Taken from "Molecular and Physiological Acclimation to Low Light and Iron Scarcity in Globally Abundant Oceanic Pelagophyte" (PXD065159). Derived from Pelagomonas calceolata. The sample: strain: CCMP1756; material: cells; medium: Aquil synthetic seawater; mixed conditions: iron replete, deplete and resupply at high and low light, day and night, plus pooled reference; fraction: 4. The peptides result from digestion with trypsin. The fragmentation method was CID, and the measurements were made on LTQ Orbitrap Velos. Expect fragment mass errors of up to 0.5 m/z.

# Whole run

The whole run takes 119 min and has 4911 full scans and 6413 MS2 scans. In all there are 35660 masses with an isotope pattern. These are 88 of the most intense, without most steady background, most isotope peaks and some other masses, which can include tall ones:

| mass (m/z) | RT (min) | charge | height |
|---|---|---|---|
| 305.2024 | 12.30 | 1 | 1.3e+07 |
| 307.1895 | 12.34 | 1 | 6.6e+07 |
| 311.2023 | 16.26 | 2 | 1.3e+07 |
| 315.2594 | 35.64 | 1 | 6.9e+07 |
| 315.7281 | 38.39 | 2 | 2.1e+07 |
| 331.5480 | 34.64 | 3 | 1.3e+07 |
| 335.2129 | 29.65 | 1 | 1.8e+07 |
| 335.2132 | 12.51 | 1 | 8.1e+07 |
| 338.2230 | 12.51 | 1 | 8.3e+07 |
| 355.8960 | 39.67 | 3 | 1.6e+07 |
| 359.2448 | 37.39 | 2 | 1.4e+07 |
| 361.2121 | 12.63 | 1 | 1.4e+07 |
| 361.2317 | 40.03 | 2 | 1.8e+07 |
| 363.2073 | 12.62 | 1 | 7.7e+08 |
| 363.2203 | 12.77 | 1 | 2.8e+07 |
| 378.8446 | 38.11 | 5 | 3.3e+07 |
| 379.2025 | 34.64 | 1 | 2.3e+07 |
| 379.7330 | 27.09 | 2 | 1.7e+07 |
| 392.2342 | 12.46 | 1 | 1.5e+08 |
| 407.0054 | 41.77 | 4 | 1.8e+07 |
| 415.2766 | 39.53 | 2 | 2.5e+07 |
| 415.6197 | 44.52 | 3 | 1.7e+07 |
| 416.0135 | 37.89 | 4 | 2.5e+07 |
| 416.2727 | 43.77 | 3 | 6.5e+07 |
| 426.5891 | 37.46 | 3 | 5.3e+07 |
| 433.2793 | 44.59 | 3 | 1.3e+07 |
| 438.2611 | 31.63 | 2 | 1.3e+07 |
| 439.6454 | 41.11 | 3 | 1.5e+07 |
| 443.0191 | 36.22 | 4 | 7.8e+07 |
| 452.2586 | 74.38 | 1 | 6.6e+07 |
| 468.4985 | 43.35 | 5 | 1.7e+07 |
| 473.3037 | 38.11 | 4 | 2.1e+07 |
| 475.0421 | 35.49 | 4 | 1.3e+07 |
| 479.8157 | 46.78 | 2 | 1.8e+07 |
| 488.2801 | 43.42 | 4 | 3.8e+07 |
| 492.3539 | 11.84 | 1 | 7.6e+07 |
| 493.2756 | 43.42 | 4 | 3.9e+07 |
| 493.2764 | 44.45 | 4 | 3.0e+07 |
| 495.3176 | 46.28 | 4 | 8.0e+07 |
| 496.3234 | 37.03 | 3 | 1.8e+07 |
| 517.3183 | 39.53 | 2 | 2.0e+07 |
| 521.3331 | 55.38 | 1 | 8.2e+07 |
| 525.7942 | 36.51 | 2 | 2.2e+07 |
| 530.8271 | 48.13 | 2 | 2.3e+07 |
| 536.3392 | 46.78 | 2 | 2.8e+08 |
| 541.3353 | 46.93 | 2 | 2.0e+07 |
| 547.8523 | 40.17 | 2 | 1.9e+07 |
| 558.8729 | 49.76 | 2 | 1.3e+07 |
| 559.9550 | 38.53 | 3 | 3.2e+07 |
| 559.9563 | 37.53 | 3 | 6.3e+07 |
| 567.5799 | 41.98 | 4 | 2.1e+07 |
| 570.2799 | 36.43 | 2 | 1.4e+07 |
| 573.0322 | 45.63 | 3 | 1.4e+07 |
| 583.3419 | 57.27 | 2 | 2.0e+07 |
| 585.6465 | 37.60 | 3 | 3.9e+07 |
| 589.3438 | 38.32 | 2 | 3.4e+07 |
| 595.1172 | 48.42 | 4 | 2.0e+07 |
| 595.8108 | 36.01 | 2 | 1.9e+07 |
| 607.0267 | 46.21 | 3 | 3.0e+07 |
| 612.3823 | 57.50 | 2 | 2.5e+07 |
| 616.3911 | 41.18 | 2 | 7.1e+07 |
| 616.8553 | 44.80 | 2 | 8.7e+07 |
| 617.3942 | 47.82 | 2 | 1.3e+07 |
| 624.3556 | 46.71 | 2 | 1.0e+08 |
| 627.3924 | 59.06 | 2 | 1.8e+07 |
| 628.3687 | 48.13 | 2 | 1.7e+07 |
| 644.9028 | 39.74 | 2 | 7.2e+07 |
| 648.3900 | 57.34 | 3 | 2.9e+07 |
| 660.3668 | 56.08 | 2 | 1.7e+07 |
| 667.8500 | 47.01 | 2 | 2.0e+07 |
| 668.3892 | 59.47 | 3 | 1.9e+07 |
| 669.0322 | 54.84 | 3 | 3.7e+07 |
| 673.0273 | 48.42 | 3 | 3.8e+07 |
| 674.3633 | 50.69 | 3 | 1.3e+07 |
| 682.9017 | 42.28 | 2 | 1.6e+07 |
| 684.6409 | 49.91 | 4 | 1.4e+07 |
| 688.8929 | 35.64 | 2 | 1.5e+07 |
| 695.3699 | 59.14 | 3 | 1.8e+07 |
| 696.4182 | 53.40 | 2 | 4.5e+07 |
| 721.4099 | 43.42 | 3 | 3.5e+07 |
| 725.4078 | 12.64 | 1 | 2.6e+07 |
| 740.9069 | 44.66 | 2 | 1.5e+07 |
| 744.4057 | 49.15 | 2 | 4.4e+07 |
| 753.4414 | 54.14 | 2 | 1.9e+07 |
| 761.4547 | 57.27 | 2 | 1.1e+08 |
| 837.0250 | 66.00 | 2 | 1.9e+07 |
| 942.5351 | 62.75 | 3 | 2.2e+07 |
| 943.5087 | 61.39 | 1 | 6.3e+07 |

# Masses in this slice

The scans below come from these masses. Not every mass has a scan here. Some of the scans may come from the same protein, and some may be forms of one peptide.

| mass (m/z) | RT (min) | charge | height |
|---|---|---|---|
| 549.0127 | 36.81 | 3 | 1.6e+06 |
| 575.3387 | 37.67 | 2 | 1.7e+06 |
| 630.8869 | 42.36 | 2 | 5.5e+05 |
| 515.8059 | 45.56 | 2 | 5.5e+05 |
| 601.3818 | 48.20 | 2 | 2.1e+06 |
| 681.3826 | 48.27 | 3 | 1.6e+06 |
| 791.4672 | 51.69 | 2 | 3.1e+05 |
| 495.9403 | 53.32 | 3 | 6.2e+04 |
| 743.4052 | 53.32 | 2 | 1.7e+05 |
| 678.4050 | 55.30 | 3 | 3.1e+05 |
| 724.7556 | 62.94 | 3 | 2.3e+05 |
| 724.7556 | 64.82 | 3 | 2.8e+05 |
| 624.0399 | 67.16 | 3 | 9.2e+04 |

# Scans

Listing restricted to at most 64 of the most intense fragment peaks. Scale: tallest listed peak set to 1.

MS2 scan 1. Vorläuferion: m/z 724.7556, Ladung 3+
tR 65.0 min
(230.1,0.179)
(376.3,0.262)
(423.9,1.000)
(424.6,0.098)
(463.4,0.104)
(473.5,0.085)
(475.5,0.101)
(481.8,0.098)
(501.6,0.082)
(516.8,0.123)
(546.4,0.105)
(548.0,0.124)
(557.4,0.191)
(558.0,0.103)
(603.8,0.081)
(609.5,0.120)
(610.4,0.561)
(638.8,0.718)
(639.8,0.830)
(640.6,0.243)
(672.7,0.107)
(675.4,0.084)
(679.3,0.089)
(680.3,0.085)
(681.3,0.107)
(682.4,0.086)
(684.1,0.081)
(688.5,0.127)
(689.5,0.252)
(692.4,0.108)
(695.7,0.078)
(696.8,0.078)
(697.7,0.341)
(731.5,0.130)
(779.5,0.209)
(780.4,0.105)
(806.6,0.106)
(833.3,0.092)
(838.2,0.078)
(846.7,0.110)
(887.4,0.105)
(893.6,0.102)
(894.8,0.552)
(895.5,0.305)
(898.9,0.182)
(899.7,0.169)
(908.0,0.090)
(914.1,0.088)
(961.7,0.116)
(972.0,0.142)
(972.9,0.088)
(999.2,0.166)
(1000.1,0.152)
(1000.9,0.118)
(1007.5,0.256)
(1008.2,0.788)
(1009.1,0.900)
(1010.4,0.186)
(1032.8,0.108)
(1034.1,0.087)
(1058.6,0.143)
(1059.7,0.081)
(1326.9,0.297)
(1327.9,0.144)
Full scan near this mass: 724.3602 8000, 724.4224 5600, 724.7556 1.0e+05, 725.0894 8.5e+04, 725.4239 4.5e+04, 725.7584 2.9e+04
Candidate: [TMT6plex]-GLTYDDFVADLK[TMT6plex]K[TMT6plex] 99%
Explained peaks: y3^2 (423.9); y7^2 (639.8); b6 (894.8); y8^2 (697.7); b10 (1326.9); y1 (376.3); b5 (779.5); b10 isotope (1327.9); y4 (961.7); y3 (846.7); y5 (1032.8); b5 isotope (780.4); y11^2 (887.4); y4^2 (481.8); a3 (473.5); b3 (501.6)

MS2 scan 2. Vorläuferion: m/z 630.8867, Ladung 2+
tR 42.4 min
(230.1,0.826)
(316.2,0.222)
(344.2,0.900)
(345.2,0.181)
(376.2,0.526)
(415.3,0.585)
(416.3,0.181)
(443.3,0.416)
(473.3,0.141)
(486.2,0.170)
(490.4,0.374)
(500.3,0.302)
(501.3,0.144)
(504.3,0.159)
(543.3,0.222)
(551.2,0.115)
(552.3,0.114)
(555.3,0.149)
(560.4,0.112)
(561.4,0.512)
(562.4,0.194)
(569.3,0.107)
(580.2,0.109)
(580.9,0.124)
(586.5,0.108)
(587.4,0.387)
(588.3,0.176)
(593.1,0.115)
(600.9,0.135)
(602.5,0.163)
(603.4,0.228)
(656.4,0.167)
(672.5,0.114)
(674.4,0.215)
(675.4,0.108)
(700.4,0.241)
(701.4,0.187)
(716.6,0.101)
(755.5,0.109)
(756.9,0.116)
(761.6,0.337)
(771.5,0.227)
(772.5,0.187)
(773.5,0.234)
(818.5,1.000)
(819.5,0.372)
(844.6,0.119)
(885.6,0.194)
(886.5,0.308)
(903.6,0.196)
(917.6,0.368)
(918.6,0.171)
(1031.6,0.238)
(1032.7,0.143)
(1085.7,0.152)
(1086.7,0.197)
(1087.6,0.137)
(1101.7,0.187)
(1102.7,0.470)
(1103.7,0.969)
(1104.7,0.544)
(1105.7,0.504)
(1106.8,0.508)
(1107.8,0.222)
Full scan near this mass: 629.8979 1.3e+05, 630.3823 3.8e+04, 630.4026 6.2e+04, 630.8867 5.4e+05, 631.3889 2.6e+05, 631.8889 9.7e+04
Candidate: [TMT6plex]-NVGSLANK[TMT6plex] 99%
Explained peaks: y6 (818.5); b1 (344.2); a2 (415.3); y1 (376.2); y3 (561.4); b2 (443.3); b4 (587.4); y2 (490.4); y6 isotope (819.5); y7 (917.6); y5 (761.6); b3 (500.3); b5 (700.4); b6 (771.5); a1 (316.2); y3-18 (543.3); y4 (674.4); y3 isotope (562.4); b7 (885.6); b4 isotope (588.3); y7 isotope (918.6); y2-17 (473.3); y4 isotope (675.4); b4-18 (569.3)

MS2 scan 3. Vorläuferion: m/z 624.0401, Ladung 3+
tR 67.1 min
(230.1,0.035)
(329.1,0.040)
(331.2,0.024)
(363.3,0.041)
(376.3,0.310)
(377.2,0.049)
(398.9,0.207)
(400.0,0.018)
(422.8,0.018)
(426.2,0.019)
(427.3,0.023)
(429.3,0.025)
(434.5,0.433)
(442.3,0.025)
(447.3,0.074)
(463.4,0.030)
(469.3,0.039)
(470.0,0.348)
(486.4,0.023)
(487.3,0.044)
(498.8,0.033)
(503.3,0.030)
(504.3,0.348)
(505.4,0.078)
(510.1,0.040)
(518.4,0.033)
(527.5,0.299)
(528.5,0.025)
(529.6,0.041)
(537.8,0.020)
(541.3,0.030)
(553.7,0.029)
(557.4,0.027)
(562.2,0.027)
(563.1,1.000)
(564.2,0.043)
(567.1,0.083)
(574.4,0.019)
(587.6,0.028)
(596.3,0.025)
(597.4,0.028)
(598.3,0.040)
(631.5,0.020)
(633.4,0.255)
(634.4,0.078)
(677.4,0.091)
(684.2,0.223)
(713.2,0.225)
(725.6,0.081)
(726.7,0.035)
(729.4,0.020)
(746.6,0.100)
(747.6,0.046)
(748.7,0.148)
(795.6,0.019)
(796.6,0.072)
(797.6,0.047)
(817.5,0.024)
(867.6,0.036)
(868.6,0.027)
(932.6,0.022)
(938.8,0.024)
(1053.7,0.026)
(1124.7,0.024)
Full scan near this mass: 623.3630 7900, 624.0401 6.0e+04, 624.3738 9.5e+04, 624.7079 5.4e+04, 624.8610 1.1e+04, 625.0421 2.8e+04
Candidate: [TMT6plex]-TPLALAAADALEQK[TMT6plex] 99%
Explained peaks: b10^2 (563.1); b7^2 (434.5); b8^2 (470.0); y2 (504.3); y1 (376.3); b9^2 (527.5); y3 (633.4); y12-18^2 (713.2); b12^2 (684.2); b6^2 (398.9); y4 (746.6); b5 (725.6); y2 isotope (505.4); y3 isotope (634.4); b6 (796.6); y1 isotope (377.2); b6 isotope (797.6); y4 isotope (747.6); y2-17 (487.3); b7 (867.6); b5 isotope (726.7); b9-18^2 (518.4); b9 (1053.7); b1 (331.2); b10 (1124.7); b8 (938.8); y5 (817.5); y2-18 (486.4); y6 (932.6)

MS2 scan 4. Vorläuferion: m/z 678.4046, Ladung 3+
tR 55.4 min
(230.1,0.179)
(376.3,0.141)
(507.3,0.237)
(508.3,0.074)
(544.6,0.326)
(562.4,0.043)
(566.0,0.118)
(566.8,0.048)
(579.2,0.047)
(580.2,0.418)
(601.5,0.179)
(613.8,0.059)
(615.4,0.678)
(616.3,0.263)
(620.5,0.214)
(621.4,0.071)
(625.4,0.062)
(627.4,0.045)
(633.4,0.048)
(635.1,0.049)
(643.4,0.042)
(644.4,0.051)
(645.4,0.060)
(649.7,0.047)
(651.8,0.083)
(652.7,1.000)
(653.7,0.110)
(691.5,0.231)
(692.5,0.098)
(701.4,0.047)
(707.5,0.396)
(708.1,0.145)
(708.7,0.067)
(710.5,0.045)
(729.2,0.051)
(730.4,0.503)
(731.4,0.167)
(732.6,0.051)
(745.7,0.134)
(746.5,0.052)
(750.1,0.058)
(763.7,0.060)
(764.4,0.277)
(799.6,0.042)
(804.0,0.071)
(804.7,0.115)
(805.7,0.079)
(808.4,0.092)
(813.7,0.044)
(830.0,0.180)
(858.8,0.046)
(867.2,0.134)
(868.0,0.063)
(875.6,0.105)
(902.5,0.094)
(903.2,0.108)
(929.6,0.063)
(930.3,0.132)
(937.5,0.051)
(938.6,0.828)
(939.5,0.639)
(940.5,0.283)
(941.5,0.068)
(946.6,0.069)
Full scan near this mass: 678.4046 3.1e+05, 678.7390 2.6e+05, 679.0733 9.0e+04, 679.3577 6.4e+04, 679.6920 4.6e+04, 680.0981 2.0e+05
Candidate: [TMT6plex]-ANEADK[TMT6plex]AALALMK[TMT6plex] 99%
Explained peaks: y8^2 (652.7); b4 or b8^2 (615.4); b5 (730.4); b7^2 (580.2); b10^2 (707.5); b6^2 (544.6); b11^2 (764.4); y2 (507.3); y4 (691.5); y3 (620.5); b5 isotope (731.4); y1 (376.3); y12^2 (867.2); y10^2 (745.7); y5 (804.7); y6 (875.6); y4 isotope (692.5); y2 isotope (508.3); y3 isotope (621.4); y7 (946.6)

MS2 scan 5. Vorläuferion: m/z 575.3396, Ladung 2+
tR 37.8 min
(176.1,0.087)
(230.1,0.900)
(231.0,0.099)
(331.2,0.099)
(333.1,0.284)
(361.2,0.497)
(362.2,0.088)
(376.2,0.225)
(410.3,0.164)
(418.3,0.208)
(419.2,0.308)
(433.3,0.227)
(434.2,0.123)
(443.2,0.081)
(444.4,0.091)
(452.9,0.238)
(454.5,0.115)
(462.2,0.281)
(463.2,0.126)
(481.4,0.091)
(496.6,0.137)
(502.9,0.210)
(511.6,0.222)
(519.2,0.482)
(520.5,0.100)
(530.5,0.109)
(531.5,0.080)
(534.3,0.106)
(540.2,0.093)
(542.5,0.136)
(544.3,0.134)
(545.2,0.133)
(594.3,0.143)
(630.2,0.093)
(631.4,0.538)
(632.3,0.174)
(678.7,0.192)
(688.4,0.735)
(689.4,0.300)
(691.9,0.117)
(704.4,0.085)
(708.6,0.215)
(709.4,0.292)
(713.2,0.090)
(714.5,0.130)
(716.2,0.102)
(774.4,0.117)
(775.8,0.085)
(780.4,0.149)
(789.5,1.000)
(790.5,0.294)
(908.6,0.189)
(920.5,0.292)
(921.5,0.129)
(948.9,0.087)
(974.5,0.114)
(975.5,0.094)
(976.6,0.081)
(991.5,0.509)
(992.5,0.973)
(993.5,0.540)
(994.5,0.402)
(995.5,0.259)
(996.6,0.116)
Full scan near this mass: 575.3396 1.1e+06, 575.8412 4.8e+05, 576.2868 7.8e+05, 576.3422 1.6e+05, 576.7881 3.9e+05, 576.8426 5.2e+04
Candidate: [TMT6plex]-MTGPTGK[TMT6plex] 95%
Explained peaks: y6 (789.5); y5 (688.4); y4 (631.4); b1 (361.2); b3 (519.2); y5 isotope (689.4); y6 isotope (790.5); a1 (333.1); b2 (462.2); y2 (433.3); y1 (376.2); y4 isotope (632.3); b6 (774.4); y3 (534.3); b1 isotope (362.2)

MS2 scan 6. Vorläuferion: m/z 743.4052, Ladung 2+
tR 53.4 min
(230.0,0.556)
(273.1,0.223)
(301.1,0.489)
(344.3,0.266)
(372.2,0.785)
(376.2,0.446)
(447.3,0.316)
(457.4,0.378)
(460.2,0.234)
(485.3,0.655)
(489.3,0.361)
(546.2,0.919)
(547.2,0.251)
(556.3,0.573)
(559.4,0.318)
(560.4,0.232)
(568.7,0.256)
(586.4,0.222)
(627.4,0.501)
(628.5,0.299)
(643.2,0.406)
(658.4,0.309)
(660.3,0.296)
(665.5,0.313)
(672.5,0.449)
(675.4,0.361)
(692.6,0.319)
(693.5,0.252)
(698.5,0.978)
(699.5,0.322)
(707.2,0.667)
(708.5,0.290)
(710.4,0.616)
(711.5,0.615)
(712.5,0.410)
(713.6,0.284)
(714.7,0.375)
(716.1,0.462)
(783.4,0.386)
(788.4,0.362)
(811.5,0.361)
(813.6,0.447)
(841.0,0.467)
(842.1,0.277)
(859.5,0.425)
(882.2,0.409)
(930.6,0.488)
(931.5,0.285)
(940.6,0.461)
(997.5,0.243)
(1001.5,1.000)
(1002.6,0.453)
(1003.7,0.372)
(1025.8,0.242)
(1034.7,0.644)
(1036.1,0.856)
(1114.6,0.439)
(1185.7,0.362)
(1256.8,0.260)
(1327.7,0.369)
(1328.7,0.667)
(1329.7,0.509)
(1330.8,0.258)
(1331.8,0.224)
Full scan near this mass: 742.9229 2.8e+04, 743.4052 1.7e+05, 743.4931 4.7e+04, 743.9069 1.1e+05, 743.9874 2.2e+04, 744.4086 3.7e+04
Candidate: [TMT6plex]-AAIAAAIEGC[Carbamidomethyl]GPR 99%
Explained peaks: y10 (1001.5); b6 (698.5); y5 (546.2); b2 (372.2); b3 (485.3); b4 (556.3); b5 (627.4); b1 (301.1); y9 (930.6); b8 (940.6); y10 isotope (1002.6); y11 (1114.6); y8 (859.5); a3 (457.4); y7 (788.4); y12 (1185.7); y4 (489.3); b7 (811.5); y6 (675.4); b6 isotope (699.5); y9 isotope (931.5); a2 (344.3); y5 isotope (547.2); b9 (997.5); a1 (273.1)

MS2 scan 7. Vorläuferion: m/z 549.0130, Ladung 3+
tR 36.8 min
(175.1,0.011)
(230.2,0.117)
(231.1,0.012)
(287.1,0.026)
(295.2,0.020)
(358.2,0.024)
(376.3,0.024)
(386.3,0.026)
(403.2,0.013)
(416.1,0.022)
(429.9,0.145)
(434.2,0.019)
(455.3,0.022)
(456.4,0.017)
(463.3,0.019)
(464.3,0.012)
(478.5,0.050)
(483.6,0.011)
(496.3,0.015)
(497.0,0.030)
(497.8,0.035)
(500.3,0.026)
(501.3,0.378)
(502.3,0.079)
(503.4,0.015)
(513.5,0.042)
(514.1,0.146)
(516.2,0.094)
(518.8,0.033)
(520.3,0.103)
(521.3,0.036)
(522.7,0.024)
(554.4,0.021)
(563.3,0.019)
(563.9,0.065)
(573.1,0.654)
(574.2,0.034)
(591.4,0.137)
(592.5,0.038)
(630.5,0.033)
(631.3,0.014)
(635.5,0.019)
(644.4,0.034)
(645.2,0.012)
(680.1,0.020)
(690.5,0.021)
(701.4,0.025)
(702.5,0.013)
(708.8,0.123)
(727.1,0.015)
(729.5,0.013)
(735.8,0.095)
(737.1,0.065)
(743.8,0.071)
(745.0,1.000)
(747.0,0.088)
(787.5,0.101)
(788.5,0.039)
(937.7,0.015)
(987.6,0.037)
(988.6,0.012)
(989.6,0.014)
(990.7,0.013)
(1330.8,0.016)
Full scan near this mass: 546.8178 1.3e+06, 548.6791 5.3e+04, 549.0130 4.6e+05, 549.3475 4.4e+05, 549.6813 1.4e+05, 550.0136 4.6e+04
Candidate: [TMT6plex]-GVDK[TMT6plex]PVAGSK[TMT6plex] 99%
Explained peaks: y7^2 (573.1); b3 (501.3); b4^2 (429.9); y4 (591.4); y3 (520.3); y6 (787.5); b5^2 (478.5); y6 isotope (788.5); y4 isotope (592.5); y3 isotope (521.3); y8^2 (630.5); b6-18^2 (518.8); b1 (287.1); b2 (386.3); y1 (376.3); y5 (690.5); b7-18^2 (554.4); y9^2 (680.1)

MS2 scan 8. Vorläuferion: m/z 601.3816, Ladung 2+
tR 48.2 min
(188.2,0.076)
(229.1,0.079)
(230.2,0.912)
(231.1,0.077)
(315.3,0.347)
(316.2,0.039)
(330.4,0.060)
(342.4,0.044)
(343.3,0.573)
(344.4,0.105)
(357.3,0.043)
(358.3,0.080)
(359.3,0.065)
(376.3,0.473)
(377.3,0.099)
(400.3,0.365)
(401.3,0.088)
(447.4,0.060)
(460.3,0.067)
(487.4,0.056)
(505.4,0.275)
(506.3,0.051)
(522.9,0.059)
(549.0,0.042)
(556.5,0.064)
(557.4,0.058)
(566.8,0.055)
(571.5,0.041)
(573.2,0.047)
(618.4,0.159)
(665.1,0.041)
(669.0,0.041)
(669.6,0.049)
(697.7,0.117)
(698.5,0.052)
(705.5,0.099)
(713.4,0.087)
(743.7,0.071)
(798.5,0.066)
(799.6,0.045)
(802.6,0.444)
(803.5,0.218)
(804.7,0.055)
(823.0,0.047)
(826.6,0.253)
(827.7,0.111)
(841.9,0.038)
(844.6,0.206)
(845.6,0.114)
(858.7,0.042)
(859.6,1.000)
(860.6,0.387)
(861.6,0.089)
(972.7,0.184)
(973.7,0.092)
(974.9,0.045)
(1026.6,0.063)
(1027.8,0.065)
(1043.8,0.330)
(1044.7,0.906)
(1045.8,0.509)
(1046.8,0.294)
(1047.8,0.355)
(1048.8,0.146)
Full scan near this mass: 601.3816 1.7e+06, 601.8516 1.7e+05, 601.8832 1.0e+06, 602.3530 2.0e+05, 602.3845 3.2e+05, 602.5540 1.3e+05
Candidate: [TMT6plex]-LGPSLEK[TMT6plex] 99%
Explained peaks: y6 (859.6); b1 (343.3); y1 (376.3); y5 (802.6); y6 isotope (860.6); b2 (400.3); a1 (315.3); y2 (505.4); b6 (826.6); y5 isotope (803.5); y3 (618.4); b6 isotope (827.7); y4 (705.5); y1 isotope (377.3); b2 isotope (401.3); y1-18 (358.3); a6 (798.5); a4 (556.5); y2-18 (487.4); y2 isotope (506.3)

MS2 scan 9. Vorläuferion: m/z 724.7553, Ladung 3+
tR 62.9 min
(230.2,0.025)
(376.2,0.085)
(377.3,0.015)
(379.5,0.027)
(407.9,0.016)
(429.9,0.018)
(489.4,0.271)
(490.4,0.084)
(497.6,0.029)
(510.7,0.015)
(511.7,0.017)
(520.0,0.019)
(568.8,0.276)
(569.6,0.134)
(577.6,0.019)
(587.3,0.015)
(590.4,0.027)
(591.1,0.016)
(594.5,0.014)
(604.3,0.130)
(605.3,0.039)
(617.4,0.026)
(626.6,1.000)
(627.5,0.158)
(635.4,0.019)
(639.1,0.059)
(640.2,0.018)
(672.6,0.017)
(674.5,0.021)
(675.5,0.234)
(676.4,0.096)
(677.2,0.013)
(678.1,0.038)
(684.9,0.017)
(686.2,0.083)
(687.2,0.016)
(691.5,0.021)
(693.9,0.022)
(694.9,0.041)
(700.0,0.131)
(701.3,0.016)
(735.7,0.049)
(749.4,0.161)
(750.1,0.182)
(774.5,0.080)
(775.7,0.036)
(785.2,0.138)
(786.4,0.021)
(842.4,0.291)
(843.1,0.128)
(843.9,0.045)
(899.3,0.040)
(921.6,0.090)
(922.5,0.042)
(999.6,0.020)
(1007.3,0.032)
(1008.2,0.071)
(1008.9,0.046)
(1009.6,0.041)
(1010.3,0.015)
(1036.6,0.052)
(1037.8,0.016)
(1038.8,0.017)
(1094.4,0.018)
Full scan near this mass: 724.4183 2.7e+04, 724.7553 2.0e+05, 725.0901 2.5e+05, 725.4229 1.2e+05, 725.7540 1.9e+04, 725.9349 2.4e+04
Candidate: [TMT6plex]-K[TMT6plex]GLTYDDFVADLK[TMT6plex] 99%
Explained peaks: b7^2 (626.6); b11^2 (842.4); b6^2 (568.8); y2 (489.4); y4 (675.5); b9^2 (749.4); b10^2 (785.2); y3 (604.3); y4 isotope (676.4); y6 (921.6); y1 (376.2); y2 isotope (490.4); y5 (774.5); y7 (1036.6); y6 isotope (922.5); b12^2 (899.3); y3 isotope (605.3); b3^2 (379.5); b7-18^2 (617.4); y7 isotope (1037.8); y1 isotope (377.3)

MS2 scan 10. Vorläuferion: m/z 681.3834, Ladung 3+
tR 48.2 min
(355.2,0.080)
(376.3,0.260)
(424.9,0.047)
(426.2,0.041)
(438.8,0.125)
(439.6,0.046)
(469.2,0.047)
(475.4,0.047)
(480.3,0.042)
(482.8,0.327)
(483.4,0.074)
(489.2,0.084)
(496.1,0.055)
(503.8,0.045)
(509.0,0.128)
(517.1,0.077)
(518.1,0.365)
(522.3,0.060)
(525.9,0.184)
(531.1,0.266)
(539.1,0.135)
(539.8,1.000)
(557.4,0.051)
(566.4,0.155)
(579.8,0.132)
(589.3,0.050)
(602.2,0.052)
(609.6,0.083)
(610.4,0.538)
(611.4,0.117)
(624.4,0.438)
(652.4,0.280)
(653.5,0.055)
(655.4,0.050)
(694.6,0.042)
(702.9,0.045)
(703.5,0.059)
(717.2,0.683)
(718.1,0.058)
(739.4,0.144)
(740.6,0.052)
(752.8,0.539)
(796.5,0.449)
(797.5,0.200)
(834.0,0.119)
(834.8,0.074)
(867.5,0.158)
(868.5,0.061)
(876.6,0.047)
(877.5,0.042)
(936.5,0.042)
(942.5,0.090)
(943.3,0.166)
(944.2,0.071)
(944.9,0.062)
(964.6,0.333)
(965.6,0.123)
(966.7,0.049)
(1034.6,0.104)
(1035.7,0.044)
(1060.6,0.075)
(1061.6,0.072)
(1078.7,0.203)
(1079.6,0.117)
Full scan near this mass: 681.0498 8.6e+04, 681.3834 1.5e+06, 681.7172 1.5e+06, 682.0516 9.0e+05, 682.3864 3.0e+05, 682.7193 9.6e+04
Candidate: [TMT6plex]-RLFTETTPAGEAYK[TMT6plex] 99%
Explained peaks: b7^2 (539.8); b11^2 (717.2); b12^2 (752.8); y3 (610.4); y5 (796.5); y7 (964.6); y7^2 (482.8); b10^2 (652.4); b7-18^2 (531.1); y1 (376.3); b7 (1078.7); y5 isotope (797.5); y6 (867.5); y4 (739.4); b5^2 (438.8); y7 isotope (965.6); b13^2 (834.0); b7 isotope (1079.6); y3 isotope (611.4); b7-18 (1060.6); y6 isotope (868.5); b5 (876.6)

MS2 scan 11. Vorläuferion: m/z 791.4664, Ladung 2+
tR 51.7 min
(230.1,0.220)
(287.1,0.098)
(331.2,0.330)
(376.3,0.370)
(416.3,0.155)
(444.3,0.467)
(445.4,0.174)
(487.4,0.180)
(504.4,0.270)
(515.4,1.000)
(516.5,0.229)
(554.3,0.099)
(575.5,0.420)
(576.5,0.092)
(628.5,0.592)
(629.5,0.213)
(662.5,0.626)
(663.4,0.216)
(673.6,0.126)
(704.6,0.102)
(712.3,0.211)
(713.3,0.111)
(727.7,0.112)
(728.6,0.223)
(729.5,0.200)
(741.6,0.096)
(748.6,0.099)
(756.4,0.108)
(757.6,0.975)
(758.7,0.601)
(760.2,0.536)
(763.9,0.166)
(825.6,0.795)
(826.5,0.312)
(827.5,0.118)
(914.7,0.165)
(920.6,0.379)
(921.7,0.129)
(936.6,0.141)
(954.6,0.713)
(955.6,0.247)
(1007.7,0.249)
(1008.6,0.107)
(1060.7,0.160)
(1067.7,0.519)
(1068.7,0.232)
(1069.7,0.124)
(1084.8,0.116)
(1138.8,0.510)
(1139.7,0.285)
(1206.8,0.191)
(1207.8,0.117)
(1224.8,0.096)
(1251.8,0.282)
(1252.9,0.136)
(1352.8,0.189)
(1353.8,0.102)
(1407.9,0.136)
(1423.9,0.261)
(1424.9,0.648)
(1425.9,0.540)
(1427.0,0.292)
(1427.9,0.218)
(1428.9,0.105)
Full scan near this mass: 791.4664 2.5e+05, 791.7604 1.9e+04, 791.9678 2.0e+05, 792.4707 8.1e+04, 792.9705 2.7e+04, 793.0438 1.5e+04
Candidate: [TMT6plex]-TLALEYSAQK[TMT6plex] 99%
Explained peaks: b3 (515.4); b5 (757.6); y5 (825.6); y6 (954.6); y4 (662.5); b5 isotope (758.7); b4 (628.5); y7 (1067.7); y8 (1138.8); b2 (444.3); y3 (575.5); b6 (920.6); y1 (376.3); b1 (331.2); y5 isotope (826.5); y8 isotope (1139.7); y9 (1251.8); y2 (504.4); b7 (1007.7); y6 isotope (955.6); y7 isotope (1068.7); b3 isotope (516.5); y4 isotope (663.4); b4 isotope (629.5); b9 (1206.8); a3 or y2-17 (487.4); b2 isotope (445.4); b8-18 (1060.7); a2 (416.3); y6-18 (936.6); y9 isotope (1252.9); b6 isotope (921.7); b9 isotope (1207.8); b7 isotope (1008.6); y3 isotope (576.5)

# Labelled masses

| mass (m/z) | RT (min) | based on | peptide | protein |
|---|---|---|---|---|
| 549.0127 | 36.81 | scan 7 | [TMT6plex]-GVDK[TMT6plex]PVAGSK[TMT6plex] | Uncharacterized protein (A0A8J2T1V6) |
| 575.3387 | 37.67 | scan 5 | [TMT6plex]-MTGPTGK[TMT6plex] | ferredoxin--NADP(+) reductase (A0A8J2SVJ3) |
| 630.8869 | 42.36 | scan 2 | [TMT6plex]-NVGSLANK[TMT6plex] | Uncharacterized protein (A0A8J2T1V6) |
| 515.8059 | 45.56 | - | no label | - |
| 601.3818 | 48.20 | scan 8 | [TMT6plex]-LGPSLEK[TMT6plex] | Uncharacterized protein (A0A7S3ZJU2) |
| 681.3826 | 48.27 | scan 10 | [TMT6plex]-RLFTETTPAGEAYK[TMT6plex] | ferredoxin--NADP(+) reductase (A0A8J2SVJ3) |
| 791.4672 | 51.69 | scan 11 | [TMT6plex]-TLALEYSAQK[TMT6plex] | Uncharacterized protein (A0A7S3ZJU2) |
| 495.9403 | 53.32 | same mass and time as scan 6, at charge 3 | [TMT6plex]-AAIAAAIEGC[Carbamidomethyl]GPR | very-long-chain (3R)-3-hydroxyacyl-CoA dehydratase (A0A7S4A3D5) |
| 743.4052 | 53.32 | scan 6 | [TMT6plex]-AAIAAAIEGC[Carbamidomethyl]GPR | very-long-chain (3R)-3-hydroxyacyl-CoA dehydratase (A0A7S4A3D5) |
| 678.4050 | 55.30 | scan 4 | [TMT6plex]-ANEADK[TMT6plex]AALALMK[TMT6plex] | Uncharacterized protein (A0A8J2T1V6) |
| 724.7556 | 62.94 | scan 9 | [TMT6plex]-K[TMT6plex]GLTYDDFVADLK[TMT6plex] | ferredoxin--NADP(+) reductase (A0A8J2SVJ3) |
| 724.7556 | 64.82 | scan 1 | [TMT6plex]-GLTYDDFVADLK[TMT6plex]K[TMT6plex] | ferredoxin--NADP(+) reductase (A0A8J2SVJ3) |
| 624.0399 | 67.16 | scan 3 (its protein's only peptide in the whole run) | [TMT6plex]-TPLALAAADALEQK[TMT6plex] | Uncharacterized protein (A0A8J2X5G6) (rests on one peptide) |

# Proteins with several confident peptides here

- Scans 1, 5, 9 and 10: 4 peptides of ferredoxin--NADP(+) reductase (PECAL_5P26890, A0A8J2SVJ3). These scans cover residues 185-191, 222-235 and 370-383 of its 392 residues.
- Scans 2, 4 and 7: 3 peptides of Uncharacterized protein (PECAL_5P27350, A0A8J2T1V6). These scans cover residues 101-108, 229-238 and 737-749 of its 771 residues.
- Scans 8 and 11: 2 peptides of Uncharacterized protein (PCAL00307_LOCUS713, A0A7S3ZJU2). These scans cover residues 78-84 and 91-100 of its 112 residues.